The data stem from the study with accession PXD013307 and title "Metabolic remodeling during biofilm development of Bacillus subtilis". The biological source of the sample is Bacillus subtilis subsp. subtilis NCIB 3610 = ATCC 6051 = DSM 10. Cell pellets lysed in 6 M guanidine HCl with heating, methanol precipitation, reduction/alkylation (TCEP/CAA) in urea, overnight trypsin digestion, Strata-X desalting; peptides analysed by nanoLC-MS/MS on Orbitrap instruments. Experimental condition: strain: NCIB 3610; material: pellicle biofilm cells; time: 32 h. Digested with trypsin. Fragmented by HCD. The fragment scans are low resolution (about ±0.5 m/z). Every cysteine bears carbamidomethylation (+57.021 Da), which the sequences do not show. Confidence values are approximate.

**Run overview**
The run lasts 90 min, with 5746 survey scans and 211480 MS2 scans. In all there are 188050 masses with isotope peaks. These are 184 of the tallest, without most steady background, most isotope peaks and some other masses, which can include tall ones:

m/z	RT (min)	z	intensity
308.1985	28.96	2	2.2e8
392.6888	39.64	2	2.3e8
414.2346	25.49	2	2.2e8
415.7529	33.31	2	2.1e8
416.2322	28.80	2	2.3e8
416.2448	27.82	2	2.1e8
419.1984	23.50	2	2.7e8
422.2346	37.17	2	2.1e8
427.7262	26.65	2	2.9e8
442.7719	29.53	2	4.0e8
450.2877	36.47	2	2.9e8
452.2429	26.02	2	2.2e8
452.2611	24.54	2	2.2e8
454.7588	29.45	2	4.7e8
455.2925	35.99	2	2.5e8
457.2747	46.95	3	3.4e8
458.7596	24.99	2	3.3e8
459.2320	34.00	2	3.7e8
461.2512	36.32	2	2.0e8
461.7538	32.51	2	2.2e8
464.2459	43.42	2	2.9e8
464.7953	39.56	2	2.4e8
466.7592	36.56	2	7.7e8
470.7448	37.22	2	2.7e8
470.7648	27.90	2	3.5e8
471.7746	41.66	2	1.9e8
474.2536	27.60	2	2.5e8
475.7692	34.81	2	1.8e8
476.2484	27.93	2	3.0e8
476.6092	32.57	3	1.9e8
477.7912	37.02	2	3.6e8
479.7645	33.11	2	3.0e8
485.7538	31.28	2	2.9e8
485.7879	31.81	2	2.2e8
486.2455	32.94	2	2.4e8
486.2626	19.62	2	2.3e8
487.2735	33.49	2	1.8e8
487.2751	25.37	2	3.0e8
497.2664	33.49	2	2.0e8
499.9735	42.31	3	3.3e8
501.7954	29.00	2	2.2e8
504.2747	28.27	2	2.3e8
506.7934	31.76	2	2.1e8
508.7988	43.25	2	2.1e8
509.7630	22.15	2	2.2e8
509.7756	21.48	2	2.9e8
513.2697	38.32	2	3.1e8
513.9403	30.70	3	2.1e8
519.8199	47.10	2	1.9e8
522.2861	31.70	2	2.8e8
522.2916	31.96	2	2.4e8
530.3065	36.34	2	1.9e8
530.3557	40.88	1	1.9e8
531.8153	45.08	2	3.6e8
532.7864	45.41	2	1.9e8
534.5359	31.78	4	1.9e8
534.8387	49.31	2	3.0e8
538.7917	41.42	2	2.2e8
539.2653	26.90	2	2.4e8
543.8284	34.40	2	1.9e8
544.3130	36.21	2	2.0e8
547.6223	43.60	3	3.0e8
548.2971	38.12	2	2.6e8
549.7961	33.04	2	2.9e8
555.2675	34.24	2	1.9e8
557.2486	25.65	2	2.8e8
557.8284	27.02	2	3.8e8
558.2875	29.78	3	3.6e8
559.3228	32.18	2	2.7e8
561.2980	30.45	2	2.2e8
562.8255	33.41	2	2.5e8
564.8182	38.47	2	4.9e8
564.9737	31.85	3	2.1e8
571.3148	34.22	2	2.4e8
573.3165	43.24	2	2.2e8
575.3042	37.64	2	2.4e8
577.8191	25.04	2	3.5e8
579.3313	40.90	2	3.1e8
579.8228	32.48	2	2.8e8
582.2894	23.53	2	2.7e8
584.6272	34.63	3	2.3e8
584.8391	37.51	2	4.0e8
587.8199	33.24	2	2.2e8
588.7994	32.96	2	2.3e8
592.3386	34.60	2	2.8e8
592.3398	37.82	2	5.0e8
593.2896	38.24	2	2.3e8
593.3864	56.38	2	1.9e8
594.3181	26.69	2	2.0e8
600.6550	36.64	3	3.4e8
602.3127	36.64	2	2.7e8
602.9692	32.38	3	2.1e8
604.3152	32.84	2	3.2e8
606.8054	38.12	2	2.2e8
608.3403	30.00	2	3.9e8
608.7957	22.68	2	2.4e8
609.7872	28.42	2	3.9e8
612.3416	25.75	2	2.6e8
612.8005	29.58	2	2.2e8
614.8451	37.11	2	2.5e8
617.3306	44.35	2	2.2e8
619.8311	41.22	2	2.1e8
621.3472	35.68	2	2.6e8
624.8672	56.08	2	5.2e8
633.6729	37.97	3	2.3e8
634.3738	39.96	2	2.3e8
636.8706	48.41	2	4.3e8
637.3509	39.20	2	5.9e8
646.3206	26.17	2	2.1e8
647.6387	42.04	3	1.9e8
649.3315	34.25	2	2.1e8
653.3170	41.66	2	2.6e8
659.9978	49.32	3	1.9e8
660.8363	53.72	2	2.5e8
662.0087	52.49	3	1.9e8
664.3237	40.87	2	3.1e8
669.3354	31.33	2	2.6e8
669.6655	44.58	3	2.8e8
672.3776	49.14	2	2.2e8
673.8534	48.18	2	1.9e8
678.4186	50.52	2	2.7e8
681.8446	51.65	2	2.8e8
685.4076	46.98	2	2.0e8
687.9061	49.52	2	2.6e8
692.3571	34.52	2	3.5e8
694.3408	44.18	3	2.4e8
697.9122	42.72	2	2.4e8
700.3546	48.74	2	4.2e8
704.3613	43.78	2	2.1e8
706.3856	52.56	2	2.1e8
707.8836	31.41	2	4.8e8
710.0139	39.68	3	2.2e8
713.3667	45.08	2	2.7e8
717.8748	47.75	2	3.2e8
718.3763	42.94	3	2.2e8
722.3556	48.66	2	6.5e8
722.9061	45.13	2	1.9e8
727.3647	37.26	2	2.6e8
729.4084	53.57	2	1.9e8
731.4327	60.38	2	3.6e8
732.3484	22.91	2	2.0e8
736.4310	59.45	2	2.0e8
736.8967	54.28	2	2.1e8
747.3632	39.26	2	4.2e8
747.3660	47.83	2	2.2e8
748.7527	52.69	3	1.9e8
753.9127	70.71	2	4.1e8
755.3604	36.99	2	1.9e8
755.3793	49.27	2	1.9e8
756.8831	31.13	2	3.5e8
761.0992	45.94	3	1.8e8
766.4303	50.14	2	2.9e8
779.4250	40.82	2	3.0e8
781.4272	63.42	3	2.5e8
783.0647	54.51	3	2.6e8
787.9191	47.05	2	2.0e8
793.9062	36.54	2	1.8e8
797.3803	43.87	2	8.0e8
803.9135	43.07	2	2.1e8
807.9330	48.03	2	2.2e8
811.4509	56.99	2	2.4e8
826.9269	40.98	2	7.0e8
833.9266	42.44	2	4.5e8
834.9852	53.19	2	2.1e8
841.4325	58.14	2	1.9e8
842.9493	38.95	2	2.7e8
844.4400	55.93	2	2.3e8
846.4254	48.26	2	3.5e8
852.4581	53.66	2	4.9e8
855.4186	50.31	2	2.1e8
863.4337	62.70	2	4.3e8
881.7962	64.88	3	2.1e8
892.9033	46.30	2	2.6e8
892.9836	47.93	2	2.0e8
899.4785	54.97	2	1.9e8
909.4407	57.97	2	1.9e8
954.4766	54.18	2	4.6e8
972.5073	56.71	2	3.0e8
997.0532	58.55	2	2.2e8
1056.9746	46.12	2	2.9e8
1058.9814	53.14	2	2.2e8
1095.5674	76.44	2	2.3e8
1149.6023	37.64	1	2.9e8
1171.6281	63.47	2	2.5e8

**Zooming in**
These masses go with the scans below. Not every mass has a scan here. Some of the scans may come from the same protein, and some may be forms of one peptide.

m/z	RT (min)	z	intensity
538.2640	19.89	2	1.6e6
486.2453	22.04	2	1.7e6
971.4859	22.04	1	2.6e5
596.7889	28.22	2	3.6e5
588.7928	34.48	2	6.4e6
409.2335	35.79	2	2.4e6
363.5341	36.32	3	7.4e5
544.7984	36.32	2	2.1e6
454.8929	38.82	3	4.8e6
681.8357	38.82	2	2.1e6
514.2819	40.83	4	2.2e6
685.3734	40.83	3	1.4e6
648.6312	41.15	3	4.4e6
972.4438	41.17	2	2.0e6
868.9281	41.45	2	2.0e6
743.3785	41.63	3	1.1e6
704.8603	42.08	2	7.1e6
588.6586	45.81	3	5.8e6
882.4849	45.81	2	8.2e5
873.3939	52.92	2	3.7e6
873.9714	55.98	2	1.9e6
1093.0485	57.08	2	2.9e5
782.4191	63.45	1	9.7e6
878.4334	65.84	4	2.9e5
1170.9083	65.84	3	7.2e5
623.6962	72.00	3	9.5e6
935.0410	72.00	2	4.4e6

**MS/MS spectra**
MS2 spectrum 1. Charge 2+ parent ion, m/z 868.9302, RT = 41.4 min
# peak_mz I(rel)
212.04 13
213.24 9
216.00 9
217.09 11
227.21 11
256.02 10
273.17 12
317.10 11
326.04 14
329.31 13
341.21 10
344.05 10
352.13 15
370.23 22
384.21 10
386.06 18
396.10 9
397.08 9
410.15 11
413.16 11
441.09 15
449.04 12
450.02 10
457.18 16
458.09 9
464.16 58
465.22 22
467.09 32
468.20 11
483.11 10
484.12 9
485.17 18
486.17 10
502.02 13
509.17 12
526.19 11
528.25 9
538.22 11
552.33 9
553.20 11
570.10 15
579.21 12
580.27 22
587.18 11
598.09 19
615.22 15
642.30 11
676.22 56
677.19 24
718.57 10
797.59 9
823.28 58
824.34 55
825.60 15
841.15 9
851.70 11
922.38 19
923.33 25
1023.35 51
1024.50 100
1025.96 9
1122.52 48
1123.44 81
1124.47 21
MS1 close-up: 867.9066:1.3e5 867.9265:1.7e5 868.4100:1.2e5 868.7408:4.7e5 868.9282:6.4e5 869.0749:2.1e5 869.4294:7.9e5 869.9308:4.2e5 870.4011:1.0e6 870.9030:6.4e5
Suggested sequence: ASAGTNIVTVFPDSSDR
Estimated probability: 0.99
Fragment assignments: 212.04 is b3-H2O; 464.16 is y4; 465.22 is y4 isotope; 485.17 is b6-NH3; 502.02 is b6; 579.21 is y5; 587.18 is a7; 615.22 is b7; 676.22 is y6; 677.19 is y6 isotope; 823.28 is y7; 922.38 is y8; 1023.35 is y9; 1122.52 is y10

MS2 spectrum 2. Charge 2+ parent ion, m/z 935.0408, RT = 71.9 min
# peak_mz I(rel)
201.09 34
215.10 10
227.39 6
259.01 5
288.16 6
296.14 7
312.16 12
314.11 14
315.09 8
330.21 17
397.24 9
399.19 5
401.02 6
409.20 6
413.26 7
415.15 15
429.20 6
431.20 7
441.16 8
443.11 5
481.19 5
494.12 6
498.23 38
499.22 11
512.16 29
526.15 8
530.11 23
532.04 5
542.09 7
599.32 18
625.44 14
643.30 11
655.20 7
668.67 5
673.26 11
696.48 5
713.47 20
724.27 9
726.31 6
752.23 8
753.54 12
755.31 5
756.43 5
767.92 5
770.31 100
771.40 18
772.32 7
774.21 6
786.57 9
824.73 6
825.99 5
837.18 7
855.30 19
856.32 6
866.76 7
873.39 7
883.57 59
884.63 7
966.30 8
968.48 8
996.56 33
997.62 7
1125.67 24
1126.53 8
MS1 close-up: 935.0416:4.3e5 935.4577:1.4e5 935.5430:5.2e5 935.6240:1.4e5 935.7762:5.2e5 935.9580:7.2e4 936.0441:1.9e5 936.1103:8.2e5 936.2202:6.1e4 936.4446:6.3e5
Suggested sequence: TVITDITELIGNTPLLR
Estimated probability: 0.99
Fragment assignments: 201.09 is b2; 288.16 is y2; 296.14 is b3-H2O; 314.11 is b3; 397.24 is b4-H2O; 415.15 is b4; 481.19 is y4-NH3; 498.23 is y4; 499.22 is y4 isotope; 512.16 is b5-H2O; 530.11 is b5; 599.32 is y5; 625.44 is b6-H2O; 643.30 is b6; 713.47 is y6; 726.31 is b7-H2O; 770.31 is y7; 771.40 is y7 isotope; 855.30 is b8-H2O; 856.32 is b8-H2O isotope; 873.39 is b8; 883.57 is y8; 968.48 is b9-H2O; 996.56 is y9; 997.62 is y9 isotope; 1125.67 is y10; 1126.53 is y10 isotope

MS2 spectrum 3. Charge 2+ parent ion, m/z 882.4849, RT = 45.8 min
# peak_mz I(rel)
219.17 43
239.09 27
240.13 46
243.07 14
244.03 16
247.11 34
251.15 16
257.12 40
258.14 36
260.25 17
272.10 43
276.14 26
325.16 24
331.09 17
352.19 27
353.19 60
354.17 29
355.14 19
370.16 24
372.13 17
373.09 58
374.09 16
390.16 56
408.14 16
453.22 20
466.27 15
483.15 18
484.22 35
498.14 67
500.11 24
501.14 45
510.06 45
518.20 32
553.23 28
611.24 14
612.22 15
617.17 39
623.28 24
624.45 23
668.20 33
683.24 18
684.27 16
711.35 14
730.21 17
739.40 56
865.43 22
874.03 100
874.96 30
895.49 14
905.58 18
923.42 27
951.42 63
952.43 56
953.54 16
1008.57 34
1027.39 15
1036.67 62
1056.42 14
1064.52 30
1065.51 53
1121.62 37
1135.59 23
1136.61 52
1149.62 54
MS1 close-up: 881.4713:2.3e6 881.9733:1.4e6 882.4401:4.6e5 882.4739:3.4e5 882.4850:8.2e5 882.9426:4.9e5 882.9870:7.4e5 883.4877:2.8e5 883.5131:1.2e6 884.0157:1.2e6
Suggested sequence: QQIMQALGASIIHTPR
Estimated probability: 0.99
Fragment assignments: 239.09 is b2-H2O; 257.12 is b2; 272.10 is y2; 352.19 is b3-H2O; 370.16 is b3; 373.09 is y3; 374.09 is y3 isotope; 483.15 is b4-H2O; 501.14 is b4; 510.06 is y4; 611.24 is b5-H2O; 612.22 is b5-NH3; 623.28 is y5; 683.24 is b6-NH3; 923.42 is b9-H2O; 951.42 is y9; 1064.52 is y10; 1135.59 is y11

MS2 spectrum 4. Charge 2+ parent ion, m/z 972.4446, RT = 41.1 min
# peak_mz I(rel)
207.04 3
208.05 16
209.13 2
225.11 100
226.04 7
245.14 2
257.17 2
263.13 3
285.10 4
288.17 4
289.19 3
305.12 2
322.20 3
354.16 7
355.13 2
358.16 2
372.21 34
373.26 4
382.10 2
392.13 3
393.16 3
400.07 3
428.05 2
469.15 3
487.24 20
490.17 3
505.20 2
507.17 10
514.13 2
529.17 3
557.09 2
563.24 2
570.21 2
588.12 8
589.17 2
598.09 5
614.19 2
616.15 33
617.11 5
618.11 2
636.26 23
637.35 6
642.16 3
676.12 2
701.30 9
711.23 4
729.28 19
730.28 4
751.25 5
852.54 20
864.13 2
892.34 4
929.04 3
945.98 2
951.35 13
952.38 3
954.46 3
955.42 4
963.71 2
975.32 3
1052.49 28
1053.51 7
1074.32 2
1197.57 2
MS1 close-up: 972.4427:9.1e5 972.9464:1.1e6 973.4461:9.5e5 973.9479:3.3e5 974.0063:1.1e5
Suggested sequence: SHFDEIYTVTDENAFR
Estimated probability: 0.99
Fragment assignments: 207.04 is b2-H2O; 208.05 is b2-NH3; 225.11 is b2; 322.20 is y2; 354.16 is b3-H2O; 355.13 is b3-H2O isotope; 372.21 is b3; 373.26 is b3 isotope; 469.15 is b4-H2O; 487.24 is b4; 490.17 is y4-NH3; 507.17 is y4; 588.12 is a5; 598.09 is b5-H2O; 616.15 is b5; 617.11 is b5 isotope; 636.26 is y5; 637.35 is y5 isotope; 701.30 is a6; 711.23 is b6-H2O; 729.28 is b6; 730.28 is b6 isotope; 751.25 is y6; 852.54 is y7; 892.34 is b7; 929.04 is y15^2; 951.35 is y8; 952.38 is y8 isotope; 975.32 is b8-H2O; 1052.49 is y9; 1053.51 is y9 isotope; 1197.57 is y10-H2O

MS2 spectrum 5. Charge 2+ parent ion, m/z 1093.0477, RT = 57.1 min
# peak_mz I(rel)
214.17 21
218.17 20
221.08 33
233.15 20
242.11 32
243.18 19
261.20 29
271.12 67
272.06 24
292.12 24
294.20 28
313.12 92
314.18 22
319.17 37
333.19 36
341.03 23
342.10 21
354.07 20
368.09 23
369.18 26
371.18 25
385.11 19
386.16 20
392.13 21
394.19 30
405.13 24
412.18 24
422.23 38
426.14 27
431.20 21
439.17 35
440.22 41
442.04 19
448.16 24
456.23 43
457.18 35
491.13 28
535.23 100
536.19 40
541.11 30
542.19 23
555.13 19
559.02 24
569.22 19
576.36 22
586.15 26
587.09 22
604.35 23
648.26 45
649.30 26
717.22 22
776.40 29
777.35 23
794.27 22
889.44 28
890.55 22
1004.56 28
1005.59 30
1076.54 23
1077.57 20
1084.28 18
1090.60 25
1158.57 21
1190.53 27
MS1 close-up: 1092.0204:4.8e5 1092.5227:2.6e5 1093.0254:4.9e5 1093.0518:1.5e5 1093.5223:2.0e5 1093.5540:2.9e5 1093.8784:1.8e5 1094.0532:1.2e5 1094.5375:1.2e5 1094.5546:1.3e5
Suggested sequence: AIQLETEIENSYCVLQFK
Estimated probability: 0.90
Fragment assignments: 294.20 is y2; 313.12 is b3; 405.13 is y3-NH3; 422.23 is y3; 426.14 is b4; 535.23 is y4; 536.19 is y4 isotope; 555.13 is b5; 776.40 is y6-H2O; 794.27 is y6; 1158.57 is y9

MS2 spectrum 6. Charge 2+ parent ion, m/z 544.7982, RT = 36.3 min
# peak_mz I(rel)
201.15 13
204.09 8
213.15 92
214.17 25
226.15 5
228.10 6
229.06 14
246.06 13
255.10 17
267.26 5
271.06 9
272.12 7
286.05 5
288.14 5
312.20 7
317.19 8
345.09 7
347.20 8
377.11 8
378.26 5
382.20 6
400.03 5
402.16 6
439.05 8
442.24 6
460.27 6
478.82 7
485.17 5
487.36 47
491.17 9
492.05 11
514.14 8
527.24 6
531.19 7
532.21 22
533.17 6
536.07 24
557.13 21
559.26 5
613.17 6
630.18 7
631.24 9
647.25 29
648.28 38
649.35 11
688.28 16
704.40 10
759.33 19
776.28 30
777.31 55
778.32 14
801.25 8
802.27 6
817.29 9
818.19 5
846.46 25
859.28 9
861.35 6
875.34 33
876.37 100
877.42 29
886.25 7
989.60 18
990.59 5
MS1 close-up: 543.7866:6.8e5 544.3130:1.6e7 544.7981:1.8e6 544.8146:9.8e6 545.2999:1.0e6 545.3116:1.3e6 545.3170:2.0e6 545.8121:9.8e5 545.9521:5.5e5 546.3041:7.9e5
Suggested sequence: DRLGDMLIR
Estimated probability: 0.99
Fragment assignments: 255.10 is b2-NH3; 271.06 is y2-NH3; 288.14 is y2; 442.24 is b4; 487.36 is y8^2; 532.21 is y4; 533.17 is y4 isotope; 557.13 is b5; 630.18 is y5-NH3; 647.25 is y5; 688.28 is b6; 704.40 is y6; 801.25 is b7; 817.29 is y7; 818.19 is y7 isotope

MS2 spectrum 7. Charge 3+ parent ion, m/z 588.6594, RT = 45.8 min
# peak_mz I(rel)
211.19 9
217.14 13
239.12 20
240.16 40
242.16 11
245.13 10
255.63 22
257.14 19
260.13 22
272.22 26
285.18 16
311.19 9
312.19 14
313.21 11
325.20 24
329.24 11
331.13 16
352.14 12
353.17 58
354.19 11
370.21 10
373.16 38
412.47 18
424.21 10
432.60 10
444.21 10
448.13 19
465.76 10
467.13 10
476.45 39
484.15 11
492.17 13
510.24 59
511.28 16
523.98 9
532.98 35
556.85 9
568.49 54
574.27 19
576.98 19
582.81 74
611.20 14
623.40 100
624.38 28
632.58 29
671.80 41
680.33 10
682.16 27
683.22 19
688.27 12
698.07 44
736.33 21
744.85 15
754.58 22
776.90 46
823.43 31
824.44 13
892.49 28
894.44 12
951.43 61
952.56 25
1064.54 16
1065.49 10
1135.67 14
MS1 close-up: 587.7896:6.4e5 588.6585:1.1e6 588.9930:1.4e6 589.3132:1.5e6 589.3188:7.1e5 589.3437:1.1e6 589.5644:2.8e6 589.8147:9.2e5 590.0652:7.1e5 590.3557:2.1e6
Same neutral mass as scan 3, at another charge and at about the same time. Recurring here: scan 3's b3, y2, y3, y4, y5, y9, y10 and y11.
Suggested sequence: QQIMQALGASIIHTPR
Estimated probability: 0.99
Fragment assignments: 239.12 is b2-H2O; 255.63 is y4^2; 257.14 is b2; 272.22 is y2; 352.14 is b3-H2O; 353.17 is b3-NH3; 354.19 is b3-NH3 isotope; 370.21 is b3; 373.16 is y3; 412.47 is y7^2; 448.13 is y8^2; 465.76 is y13^3; 476.45 is y9^2; 484.15 is b4-NH3; 492.17 is y4-H2O; 510.24 is y4; 511.28 is y4 isotope; 532.98 is y10^2; 568.49 is y11^2; 582.81 is parent-H2O^3; 611.20 is b5-H2O; 623.40 is y5; 624.38 is y5 isotope; 632.58 is y12^2; 698.07 is y13^2; 736.33 is y6; 754.58 is y14^2; 823.43 is y7; 824.44 is y7 isotope; 894.44 is y8; 951.43 is y9; 952.56 is y9 isotope; 1064.54 is y10; 1065.49 is y10 isotope; 1135.67 is y11

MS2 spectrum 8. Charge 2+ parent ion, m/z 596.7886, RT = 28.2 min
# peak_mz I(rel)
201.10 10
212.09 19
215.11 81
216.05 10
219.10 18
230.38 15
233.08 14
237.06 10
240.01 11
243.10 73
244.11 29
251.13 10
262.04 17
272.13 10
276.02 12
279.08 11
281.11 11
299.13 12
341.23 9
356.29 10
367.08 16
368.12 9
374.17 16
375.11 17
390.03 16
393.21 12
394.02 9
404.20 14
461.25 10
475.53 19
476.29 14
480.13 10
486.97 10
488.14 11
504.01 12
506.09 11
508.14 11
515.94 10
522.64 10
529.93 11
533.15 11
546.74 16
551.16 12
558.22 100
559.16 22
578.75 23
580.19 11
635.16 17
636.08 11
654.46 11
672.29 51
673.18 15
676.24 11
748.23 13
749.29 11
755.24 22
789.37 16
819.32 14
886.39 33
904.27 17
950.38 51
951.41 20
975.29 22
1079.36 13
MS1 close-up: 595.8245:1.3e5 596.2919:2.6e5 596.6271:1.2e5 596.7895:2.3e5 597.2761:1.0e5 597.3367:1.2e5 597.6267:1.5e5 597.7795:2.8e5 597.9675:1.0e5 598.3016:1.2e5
Suggested sequence: LEMM[Oxidation]NPGGSIK
Estimated probability: 0.98
Fragment assignments: 215.11 is a2; 243.10 is b2; 374.17 is b3; 404.20 is y4; 461.25 is y5; 558.22 is y6; 559.16 is y6 isotope; 635.16 is b5; 672.29 is y7; 673.18 is y7 isotope; 789.37 is b7; 819.32 is y8; 950.38 is y9; 951.41 is y9 isotope; 1079.36 is y10

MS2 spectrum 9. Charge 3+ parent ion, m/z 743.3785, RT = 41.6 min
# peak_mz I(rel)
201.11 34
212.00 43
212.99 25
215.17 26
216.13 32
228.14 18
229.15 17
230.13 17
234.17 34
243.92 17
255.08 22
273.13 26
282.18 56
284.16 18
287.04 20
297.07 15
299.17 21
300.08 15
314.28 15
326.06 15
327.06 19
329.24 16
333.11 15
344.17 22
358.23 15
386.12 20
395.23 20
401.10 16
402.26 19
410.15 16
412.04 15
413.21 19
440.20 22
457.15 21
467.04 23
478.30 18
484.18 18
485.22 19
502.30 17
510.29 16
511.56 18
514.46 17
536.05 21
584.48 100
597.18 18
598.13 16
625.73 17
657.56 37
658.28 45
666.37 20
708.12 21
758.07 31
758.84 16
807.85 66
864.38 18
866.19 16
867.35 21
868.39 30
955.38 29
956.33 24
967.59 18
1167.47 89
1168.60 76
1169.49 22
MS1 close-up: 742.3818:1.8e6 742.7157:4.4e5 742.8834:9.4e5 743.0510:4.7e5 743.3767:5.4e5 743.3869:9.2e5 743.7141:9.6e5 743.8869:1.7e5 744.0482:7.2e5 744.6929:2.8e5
Relative to scan 1, this peptide measures about 491.27 Da heavier. Shared peaks include that scan's b6. Shifted by that mass: that scan's y4 to 955.38 (y8 here), y6 to 1167.47 (y10 here).
Suggested sequence: ASAGTNIVTVFPDSSDRYISK
Estimated probability: 0.99
Fragment assignments: 212.00 is b3-H2O; 230.13 is b3; 234.17 is y2; 287.04 is b4; 329.24 is y3-H2O; 478.30 is y8^2; 484.18 is b6-H2O; 485.22 is b6-NH3; 502.30 is b6; 510.29 is y4; 584.48 is y10^2; 597.18 is b7-H2O; 658.28 is y11^2; 666.37 is y5; 758.07 is y13^2; 807.85 is y14^2; 864.38 is y15^2; 868.39 is y7; 955.38 is y8; 1167.47 is y10; 1168.60 is y10 isotope

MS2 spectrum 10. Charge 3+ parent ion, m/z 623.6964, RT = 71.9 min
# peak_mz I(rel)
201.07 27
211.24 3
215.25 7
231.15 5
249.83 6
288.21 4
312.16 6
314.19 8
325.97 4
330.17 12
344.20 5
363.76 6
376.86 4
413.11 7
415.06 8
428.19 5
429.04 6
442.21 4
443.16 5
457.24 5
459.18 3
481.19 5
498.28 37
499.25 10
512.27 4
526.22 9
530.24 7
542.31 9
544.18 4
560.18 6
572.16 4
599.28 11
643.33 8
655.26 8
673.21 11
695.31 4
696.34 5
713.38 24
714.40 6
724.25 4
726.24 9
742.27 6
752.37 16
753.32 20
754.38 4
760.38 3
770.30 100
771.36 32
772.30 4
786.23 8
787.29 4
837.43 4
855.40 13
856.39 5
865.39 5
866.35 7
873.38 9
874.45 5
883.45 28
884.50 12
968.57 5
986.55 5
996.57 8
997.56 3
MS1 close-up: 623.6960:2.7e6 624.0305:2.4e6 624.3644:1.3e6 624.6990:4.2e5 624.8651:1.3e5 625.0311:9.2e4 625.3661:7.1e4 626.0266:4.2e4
The same neutral mass as scan 2, at another charge and at about the same time. The peaks in common include that scan's b8, y2, y4, y5, y6, y7, y8 and y9.
Suggested sequence: TVITDITELIGNTPLLR
Estimated probability: 0.99
Fragment assignments: 201.07 is b2; 288.21 is y2; 314.19 is b3; 415.06 is b4; 442.21 is y8^2; 498.28 is y4; 499.25 is y4 isotope; 512.27 is b5-H2O; 530.24 is b5; 599.28 is y5; 643.33 is b6; 696.34 is y6-NH3; 713.38 is y6; 714.40 is y6 isotope; 752.37 is y7-H2O; 753.32 is y7-NH3; 754.38 is y7-NH3 isotope; 770.30 is y7; 771.36 is y7 isotope; 855.40 is b8-H2O; 856.39 is b8-H2O isotope; 873.38 is b8; 874.45 is b8 isotope; 883.45 is y8; 986.55 is b9; 996.57 is y9; 997.56 is y9 isotope

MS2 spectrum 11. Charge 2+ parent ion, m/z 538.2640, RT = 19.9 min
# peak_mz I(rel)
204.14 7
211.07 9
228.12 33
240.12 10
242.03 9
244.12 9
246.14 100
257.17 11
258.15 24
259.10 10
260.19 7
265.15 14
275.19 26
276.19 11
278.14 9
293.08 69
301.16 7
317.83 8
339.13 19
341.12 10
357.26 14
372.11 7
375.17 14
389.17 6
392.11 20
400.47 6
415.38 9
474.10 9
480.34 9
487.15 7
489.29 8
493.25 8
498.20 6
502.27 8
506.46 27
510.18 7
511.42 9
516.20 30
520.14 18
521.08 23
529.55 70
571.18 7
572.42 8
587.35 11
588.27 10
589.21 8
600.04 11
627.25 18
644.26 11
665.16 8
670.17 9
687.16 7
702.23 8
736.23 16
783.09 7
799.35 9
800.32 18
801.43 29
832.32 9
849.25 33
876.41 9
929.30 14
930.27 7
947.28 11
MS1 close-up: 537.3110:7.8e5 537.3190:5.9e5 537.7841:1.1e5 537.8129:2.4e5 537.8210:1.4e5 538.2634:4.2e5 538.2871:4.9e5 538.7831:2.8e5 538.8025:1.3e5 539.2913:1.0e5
Suggested sequence: QDGMQGAIQK
Estimated probability: 0.99
Fragment assignments: 244.12 is b2; 257.17 is y2-H2O; 275.19 is y2; 301.16 is b3; 474.10 is y9^2; 498.20 is y5-H2O; 516.20 is y5; 529.55 is parent-H2O^2; 600.04 is b6-NH3; 627.25 is y6-NH3; 644.26 is y6; 670.17 is b7-H2O; 832.32 is y8; 929.30 is b9; 947.28 is y9

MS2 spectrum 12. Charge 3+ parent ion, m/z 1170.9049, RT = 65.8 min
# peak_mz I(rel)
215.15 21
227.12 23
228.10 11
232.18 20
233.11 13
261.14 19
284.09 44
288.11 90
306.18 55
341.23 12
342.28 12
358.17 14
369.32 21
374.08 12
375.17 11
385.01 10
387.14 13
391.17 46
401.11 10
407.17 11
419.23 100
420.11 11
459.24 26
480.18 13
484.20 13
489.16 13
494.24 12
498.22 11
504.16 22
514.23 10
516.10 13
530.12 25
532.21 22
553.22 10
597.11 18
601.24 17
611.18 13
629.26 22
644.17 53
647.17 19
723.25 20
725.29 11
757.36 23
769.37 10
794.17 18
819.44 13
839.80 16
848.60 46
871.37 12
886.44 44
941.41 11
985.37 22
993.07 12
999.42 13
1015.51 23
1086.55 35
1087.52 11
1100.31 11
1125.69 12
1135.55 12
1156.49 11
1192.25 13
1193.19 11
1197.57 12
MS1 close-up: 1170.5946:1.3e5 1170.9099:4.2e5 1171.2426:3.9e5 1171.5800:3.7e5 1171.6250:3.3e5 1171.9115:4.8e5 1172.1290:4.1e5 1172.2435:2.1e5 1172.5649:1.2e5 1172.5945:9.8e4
Suggested sequence: TLGPEMWEALDGNIHTFVAGAGSGGTFAGTASFLK
Estimated probability: 0.90
Fragment assignments: 215.15 is b2; 369.32 is b4; 407.17 is y3; 480.18 is b5-H2O; 494.24 is y4; 498.22 is b5; 611.18 is b6-H2O; 629.26 is b6; 723.25 is y7; 941.41 is y9; 1015.51 is b9; 1125.69 is b22-H2O^2 or y24-H2O^2; 1156.49 is y12; 1192.25 is y25^2

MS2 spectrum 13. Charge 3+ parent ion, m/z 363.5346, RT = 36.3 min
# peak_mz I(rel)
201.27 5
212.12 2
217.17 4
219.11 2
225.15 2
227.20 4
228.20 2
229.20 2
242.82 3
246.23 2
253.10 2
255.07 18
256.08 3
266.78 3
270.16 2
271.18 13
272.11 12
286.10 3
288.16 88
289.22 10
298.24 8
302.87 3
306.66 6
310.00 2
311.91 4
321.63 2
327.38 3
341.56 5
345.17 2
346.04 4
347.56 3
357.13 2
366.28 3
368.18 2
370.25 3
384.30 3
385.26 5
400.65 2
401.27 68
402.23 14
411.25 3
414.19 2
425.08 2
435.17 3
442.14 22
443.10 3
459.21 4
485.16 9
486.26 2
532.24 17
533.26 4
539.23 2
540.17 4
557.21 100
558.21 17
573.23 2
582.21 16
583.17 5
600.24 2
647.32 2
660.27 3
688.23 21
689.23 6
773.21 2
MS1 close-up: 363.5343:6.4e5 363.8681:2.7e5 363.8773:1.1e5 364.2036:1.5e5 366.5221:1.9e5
Same neutral mass as scan 6, in a different charge state and at about the same time. Shared peaks include scan 6's b4, b5, b6, y2, y4 and y5.
Suggested sequence: DRLGDMLIR
Estimated probability: 0.99
Fragment assignments: 255.07 is b2-NH3; 266.78 is y4^2; 288.16 is y2; 357.13 is a3; 385.26 is b3; 401.27 is y3; 402.23 is y3 isotope; 442.14 is b4; 443.10 is b4 isotope; 532.24 is y4; 533.26 is y4 isotope; 557.21 is b5; 558.21 is b5 isotope; 647.32 is y5; 688.23 is b6; 689.23 is b6 isotope

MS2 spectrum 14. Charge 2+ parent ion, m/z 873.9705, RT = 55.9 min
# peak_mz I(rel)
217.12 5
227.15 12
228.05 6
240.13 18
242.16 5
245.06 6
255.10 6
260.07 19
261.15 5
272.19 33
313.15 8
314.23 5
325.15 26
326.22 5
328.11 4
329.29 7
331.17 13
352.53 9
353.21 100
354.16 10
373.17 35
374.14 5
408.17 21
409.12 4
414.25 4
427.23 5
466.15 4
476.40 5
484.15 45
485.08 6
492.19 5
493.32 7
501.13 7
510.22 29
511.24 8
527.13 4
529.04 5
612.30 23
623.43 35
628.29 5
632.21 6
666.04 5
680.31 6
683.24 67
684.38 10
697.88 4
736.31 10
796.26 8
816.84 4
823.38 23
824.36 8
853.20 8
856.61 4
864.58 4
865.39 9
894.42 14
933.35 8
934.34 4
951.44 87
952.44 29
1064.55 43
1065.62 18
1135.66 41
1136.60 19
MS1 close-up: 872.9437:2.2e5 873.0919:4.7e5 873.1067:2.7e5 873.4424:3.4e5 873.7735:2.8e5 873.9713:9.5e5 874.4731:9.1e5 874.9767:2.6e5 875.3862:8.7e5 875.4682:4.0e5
Compared with scan 3, the neutral mass is about 17.03 Da lighter. The peaks in common include scan 3's y2, y3, y4, y5, y9, y10 and y11. Moved by the same mass: that scan's b2 to 240.13, b3 to 353.21, b4 to 484.15.
Suggested sequence: [Gln->pyro-Glu]-QQIMQALGASIIHTPR
Estimated probability: 0.99
Fragment assignments: 240.13 is b2; 255.10 is y2-NH3; 272.19 is y2; 325.15 is a3; 353.21 is b3; 354.16 is b3 isotope; 373.17 is y3; 374.14 is y3 isotope; 466.15 is b4-H2O; 476.40 is y9^2; 484.15 is b4; 485.08 is b4 isotope; 492.19 is y4-H2O; 510.22 is y4; 511.24 is y4 isotope; 612.30 is b5; 623.43 is y5; 683.24 is b6; 684.38 is b6 isotope; 697.88 is y13^2; 736.31 is y6; 796.26 is b7; 823.38 is y7; 824.36 is y7 isotope; 894.42 is y8; 951.44 is y9; 952.44 is y9 isotope; 1064.55 is y10; 1065.62 is y10 isotope; 1135.66 is y11; 1136.60 is y11 isotope

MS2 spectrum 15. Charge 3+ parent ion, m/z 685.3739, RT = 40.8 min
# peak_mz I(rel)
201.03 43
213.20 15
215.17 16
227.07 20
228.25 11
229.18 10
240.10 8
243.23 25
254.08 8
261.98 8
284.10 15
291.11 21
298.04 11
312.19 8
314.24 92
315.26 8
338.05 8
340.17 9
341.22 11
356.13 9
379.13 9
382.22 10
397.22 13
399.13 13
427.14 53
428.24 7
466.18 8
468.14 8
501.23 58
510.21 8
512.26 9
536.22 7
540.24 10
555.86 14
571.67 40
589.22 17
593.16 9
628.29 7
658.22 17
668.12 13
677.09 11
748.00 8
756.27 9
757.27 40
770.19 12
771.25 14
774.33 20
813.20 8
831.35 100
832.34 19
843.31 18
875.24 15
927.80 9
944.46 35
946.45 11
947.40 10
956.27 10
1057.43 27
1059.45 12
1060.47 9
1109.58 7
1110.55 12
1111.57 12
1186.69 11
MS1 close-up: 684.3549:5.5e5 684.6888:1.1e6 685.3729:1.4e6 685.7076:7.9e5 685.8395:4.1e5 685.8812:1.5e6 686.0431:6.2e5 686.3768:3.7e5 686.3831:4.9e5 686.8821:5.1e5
Suggested sequence: TVIVEPVGSILNGGEPHAHK
Estimated probability: 0.90
Fragment assignments: 201.03 is b2; 284.10 is y2; 314.24 is b3; 338.05 is y3-NH3; 589.22 is y5; 748.00 is y15-H2O^2; 757.27 is y15^2 or y7-H2O; 832.34 is y8; 927.80 is y18^2; 946.45 is y9; 1059.45 is y10; 1060.47 is y10 isotope

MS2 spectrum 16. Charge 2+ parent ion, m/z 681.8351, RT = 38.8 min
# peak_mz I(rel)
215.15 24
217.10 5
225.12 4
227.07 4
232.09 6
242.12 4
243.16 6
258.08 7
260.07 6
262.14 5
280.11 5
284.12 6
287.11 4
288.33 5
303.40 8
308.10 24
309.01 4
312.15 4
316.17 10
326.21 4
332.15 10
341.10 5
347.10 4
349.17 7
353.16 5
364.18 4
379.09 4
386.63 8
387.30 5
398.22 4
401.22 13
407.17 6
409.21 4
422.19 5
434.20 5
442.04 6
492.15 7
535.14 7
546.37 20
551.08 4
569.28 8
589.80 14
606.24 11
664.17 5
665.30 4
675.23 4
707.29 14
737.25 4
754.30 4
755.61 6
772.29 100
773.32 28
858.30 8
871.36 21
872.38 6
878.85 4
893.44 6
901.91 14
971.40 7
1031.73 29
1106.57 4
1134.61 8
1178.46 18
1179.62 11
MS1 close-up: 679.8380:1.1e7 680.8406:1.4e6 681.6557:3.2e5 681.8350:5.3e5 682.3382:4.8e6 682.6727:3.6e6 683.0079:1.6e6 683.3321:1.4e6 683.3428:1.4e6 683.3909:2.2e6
Suggested sequence: AIFCVPEHFSR
Estimated probability: 0.99
Fragment assignments: 262.14 is y2; 332.15 is b3; 386.63 is y6^2; 409.21 is y3; 492.15 is b4; 546.37 is y4; 589.80 is y9^2; 675.23 is y5; 754.30 is y6-H2O; 772.29 is y6; 773.32 is y6 isotope; 871.36 is y7; 872.38 is y7 isotope; 1178.46 is y9; 1179.62 is y9 isotope

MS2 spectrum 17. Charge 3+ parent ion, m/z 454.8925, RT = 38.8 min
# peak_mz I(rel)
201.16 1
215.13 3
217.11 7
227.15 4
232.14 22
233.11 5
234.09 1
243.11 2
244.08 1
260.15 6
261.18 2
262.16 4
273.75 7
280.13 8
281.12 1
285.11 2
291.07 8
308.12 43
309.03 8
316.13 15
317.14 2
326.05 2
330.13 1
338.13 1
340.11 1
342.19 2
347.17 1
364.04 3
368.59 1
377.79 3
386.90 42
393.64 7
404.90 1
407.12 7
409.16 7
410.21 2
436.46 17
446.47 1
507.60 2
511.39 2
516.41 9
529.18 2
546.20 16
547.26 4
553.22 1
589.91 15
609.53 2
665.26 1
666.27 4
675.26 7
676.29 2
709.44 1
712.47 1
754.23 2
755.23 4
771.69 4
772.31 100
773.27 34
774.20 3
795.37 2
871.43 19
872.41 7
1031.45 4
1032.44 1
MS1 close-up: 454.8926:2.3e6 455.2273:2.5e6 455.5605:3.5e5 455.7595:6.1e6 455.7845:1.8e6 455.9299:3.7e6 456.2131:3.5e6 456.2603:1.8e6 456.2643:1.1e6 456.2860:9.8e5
Same neutral mass as scan 16, in a different charge state and at about the same time. Recurring here: scan 16's y2, y4, y5, y6, y6^2, y7 and y9^2.
Suggested sequence: AIFCVPEHFSR
Estimated probability: 0.99
Fragment assignments: 262.16 is y2; 273.75 is y4^2; 386.90 is y6^2; 436.46 is y7^2; 516.41 is y8^2; 546.20 is y4; 547.26 is y4 isotope; 589.91 is y9^2; 675.26 is y5; 676.29 is y5 isotope; 772.31 is y6; 773.27 is y6 isotope; 871.43 is y7; 872.41 is y7 isotope; 1031.45 is y8; 1032.44 is y8 isotope

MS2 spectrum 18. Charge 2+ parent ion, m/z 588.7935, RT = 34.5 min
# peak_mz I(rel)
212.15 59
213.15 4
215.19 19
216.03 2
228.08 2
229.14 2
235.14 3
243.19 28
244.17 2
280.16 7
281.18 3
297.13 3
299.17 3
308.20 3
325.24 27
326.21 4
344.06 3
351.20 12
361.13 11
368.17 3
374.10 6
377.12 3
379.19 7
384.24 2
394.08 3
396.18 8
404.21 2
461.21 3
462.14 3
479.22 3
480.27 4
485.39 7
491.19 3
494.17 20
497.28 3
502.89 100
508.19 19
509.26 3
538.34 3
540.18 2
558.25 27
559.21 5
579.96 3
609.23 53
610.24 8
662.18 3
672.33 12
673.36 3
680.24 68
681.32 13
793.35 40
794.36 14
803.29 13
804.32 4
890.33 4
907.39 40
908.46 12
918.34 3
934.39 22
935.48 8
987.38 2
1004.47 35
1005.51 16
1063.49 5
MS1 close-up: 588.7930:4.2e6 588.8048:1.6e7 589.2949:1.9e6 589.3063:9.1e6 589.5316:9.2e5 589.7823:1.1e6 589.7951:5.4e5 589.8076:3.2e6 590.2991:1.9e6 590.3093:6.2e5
Compared with scan 8, this peptide measures about 15.99 Da lighter. The peaks in common include scan 8's b3, y4, y5, y6 and y7. Shifted by that mass: that scan's y8 to 803.29, y9 to 934.39, y10 to 1063.49.
Suggested sequence: LEMMNPGGSIK
Estimated probability: 0.90
Fragment assignments: 215.19 is a2; 243.19 is b2 or y2-NH3; 374.10 is b3; 404.21 is y4; 461.21 is y5; 540.18 is y6-H2O; 558.25 is y6; 559.21 is y6 isotope; 672.33 is y7; 673.36 is y7 isotope; 803.29 is y8; 804.32 is y8 isotope; 934.39 is y9; 935.48 is y9 isotope; 1063.49 is y10

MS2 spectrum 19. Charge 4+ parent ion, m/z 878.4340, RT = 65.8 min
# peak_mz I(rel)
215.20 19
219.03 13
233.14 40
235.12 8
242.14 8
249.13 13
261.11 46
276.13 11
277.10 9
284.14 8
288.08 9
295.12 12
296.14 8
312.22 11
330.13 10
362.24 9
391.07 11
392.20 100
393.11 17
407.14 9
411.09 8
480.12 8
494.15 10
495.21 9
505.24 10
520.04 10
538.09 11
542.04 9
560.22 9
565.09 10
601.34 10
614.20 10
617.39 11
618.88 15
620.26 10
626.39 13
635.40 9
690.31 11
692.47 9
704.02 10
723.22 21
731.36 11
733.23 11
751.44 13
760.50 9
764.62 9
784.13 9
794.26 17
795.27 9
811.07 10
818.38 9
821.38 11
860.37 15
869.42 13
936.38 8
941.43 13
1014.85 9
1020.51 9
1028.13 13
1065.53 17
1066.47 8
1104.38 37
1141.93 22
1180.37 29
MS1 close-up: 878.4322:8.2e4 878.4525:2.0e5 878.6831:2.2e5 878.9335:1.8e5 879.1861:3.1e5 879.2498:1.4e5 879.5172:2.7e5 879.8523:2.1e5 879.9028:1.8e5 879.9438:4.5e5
Same neutral mass as scan 12, at another charge and at about the same time. Recurring here: that scan's b2, y3, y4, y7 and y9.
Suggested sequence: TLGPEMWEALDGNIHTFVAGAGSGGTFAGTASFLK
Estimated probability: 0.60
Fragment assignments: 215.20 is b2; 362.24 is y7^2; 407.14 is y3; 480.12 is b5-H2O; 494.15 is y4; 565.09 is y5; 723.22 is y7; 794.26 is y8; 795.27 is y8 isotope; 941.43 is y9

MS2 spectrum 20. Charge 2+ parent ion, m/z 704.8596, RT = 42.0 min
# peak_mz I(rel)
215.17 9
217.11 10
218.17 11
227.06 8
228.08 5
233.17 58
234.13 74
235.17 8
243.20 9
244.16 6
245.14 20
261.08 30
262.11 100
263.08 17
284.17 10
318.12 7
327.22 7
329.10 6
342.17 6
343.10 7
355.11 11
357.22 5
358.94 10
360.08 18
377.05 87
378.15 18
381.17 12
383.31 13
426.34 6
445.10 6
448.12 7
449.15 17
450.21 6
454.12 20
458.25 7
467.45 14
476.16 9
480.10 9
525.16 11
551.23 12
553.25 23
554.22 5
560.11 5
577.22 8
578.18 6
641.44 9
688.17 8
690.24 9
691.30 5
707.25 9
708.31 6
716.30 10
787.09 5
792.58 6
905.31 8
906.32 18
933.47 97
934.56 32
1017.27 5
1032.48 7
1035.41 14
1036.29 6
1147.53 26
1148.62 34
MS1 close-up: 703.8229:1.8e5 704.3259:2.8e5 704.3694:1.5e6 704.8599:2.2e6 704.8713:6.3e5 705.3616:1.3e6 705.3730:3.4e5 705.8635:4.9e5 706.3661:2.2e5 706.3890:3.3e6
Suggested sequence: NFDVPEGVAVYAK
Estimated probability: 0.99
Fragment assignments: 218.17 is y2; 234.13 is a2; 245.14 is b2-NH3; 262.11 is b2; 360.08 is b3-NH3; 377.05 is b3; 378.15 is b3 isotope; 381.17 is y3; 448.12 is a4; 467.45 is y9^2; 476.16 is b4; 480.10 is y4; 551.23 is y5; 707.25 is y7; 933.47 is y9; 934.56 is y9 isotope; 1032.48 is y10; 1147.53 is y11

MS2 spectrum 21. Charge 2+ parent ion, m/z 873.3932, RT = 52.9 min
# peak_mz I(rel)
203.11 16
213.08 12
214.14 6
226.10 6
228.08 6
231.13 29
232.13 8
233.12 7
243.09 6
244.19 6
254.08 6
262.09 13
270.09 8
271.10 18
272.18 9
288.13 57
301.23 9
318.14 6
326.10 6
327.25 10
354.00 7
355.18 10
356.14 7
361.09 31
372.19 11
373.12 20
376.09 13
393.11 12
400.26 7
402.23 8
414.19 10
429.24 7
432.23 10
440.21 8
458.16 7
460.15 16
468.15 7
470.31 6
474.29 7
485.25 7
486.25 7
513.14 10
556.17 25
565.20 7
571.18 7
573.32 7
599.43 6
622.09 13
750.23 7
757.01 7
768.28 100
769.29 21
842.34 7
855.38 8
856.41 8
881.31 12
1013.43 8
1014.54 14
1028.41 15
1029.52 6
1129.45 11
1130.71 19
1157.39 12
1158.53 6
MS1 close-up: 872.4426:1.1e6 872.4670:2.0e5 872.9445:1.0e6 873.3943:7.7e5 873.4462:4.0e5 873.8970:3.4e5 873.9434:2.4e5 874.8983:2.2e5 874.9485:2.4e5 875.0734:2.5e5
Suggested sequence: TEGIGMEFIPDYMDK
Estimated probability: 0.99
Fragment assignments: 203.11 is a2; 213.08 is b2-H2O; 231.13 is b2; 244.19 is y2-H2O; 262.09 is y2; 270.09 is b3-H2O; 288.13 is b3; 373.12 is a4; 376.09 is y3-NH3; 393.11 is y3; 440.21 is b5-H2O; 458.16 is b5; 556.17 is y4; 571.18 is b6-H2O; 750.23 is y6-H2O; 768.28 is y6; 769.29 is y6 isotope; 881.31 is y7; 1028.41 is y8; 1029.52 is y8 isotope; 1157.39 is y9; 1158.53 is y9 isotope

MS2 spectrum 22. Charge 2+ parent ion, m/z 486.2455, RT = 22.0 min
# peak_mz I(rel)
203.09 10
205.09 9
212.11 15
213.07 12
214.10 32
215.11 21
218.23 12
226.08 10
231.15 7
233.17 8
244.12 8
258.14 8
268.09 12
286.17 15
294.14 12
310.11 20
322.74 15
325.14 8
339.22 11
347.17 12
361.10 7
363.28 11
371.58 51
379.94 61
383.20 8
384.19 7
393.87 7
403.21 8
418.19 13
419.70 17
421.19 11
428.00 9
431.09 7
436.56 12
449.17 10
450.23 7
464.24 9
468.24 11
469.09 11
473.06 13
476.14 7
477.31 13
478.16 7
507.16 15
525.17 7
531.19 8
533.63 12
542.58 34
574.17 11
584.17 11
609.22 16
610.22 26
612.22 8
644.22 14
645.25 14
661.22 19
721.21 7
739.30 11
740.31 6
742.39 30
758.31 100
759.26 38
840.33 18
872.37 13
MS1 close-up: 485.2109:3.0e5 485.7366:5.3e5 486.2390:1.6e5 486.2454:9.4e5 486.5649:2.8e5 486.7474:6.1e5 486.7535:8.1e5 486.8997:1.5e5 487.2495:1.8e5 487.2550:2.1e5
Suggested sequence: VNPSTYYK
Estimated probability: 0.99
Fragment assignments: 214.10 is b2; 294.14 is b3-NH3; 310.11 is y2; 379.94 is y6^2; 473.06 is y3; 477.31 is parent-H2O^2; 574.17 is y4; 644.22 is b6-H2O or y5-NH3; 661.22 is y5; 758.31 is y6; 759.26 is y6 isotope; 872.37 is y7

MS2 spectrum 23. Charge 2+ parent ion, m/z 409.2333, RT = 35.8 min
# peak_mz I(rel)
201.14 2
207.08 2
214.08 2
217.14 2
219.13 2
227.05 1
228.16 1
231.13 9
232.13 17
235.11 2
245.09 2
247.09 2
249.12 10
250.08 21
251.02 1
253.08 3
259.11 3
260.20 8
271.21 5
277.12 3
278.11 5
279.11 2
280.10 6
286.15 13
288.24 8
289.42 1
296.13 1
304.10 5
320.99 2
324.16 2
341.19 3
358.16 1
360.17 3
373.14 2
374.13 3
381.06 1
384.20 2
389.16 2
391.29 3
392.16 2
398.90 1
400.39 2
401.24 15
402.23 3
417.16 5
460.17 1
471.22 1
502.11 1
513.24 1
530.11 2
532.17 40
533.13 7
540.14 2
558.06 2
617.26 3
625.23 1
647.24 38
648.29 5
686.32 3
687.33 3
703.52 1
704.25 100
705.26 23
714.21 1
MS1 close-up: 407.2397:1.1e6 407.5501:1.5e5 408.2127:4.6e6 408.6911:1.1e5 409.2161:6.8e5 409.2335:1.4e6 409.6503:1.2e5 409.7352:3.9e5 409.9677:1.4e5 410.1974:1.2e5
Against scan 6, this peptide measures about 271.13 Da lighter. The peaks in common include that scan's y2, y4, y5 and y6. Moved by the same mass: scan 6's b5 to 286.15 (b3 here), b6 to 417.16 (b4 here).
Suggested sequence: LGDMLIR
Estimated probability: 0.90
Also possible: IGDMLIR - 0.10
Mass alone cannot separate the I and L versions.
Fragment assignments (top candidate): 271.21 is y2-NH3; 286.15 is b3; 288.24 is y2; 384.20 is y3-NH3; 401.24 is y3; 402.23 is y3 isotope; 417.16 is b4; 532.17 is y4; 533.13 is y4 isotope; 647.24 is y5; 648.29 is y5 isotope; 686.32 is y6-H2O; 704.25 is y6; 705.26 is y6 isotope

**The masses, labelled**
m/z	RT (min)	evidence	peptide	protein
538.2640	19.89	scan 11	QDGMQGAIQK	mccA
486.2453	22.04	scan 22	VNPSTYYK	mccA
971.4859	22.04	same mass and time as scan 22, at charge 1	VNPSTYYK	mccA
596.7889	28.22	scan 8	LEMM[Oxidation]NPGGSIK	mccA
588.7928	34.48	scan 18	LEMMNPGGSIK	mccA
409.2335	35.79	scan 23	LGDMLIR	mccA (or a close relative)
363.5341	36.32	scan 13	DRLGDMLIR	mccA
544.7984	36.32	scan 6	DRLGDMLIR	mccA
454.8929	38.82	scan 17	AIFCVPEHFSR	mccA
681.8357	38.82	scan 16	AIFCVPEHFSR	mccA
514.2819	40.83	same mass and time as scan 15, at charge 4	TVIVEPVGSILNGGEPHAHK	mccA
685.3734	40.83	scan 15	TVIVEPVGSILNGGEPHAHK	mccA
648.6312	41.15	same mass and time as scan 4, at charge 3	SHFDEIYTVTDENAFR	mccA
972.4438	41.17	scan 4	SHFDEIYTVTDENAFR	mccA
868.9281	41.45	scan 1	ASAGTNIVTVFPDSSDR	mccA
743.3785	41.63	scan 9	ASAGTNIVTVFPDSSDRYISK	mccA
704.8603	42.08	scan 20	NFDVPEGVAVYAK	mccA
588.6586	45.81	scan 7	QQIMQALGASIIHTPR	mccA
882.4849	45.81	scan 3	QQIMQALGASIIHTPR	mccA
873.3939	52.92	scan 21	TEGIGMEFIPDYMDK	mccA
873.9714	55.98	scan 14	[Gln->pyro-Glu]-QQIMQALGASIIHTPR	mccA
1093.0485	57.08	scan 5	AIQLETEIENSYCVLQFK	mccA
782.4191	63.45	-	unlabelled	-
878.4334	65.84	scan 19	TLGPEMWEALDGNIHTFVAGAGSGGTFAGTASFLK (uncertain)	mccA, if the peptide is right
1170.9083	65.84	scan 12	TLGPEMWEALDGNIHTFVAGAGSGGTFAGTASFLK	mccA
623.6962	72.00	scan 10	TVITDITELIGNTPLLR	mccA
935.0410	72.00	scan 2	TVITDITELIGNTPLLR	mccA

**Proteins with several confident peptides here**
- Scans 1, 2, 3, 4, 5, 6, 7, 8, 9, 10, 11, 12, 13, 14, 15, 16, 17, 18, 20, 21, 22 and 23: 16 peptides of O-acetylserine dependent cystathionine beta-synthase (mccA, O05393). These scans cover residues 2-18, 21-53, 90-100, 103-146, 149-191, 199-249 and 280-300 of its 307 residues. 1 of the peptides could also come from a close relative. Scan 19 may belong here too.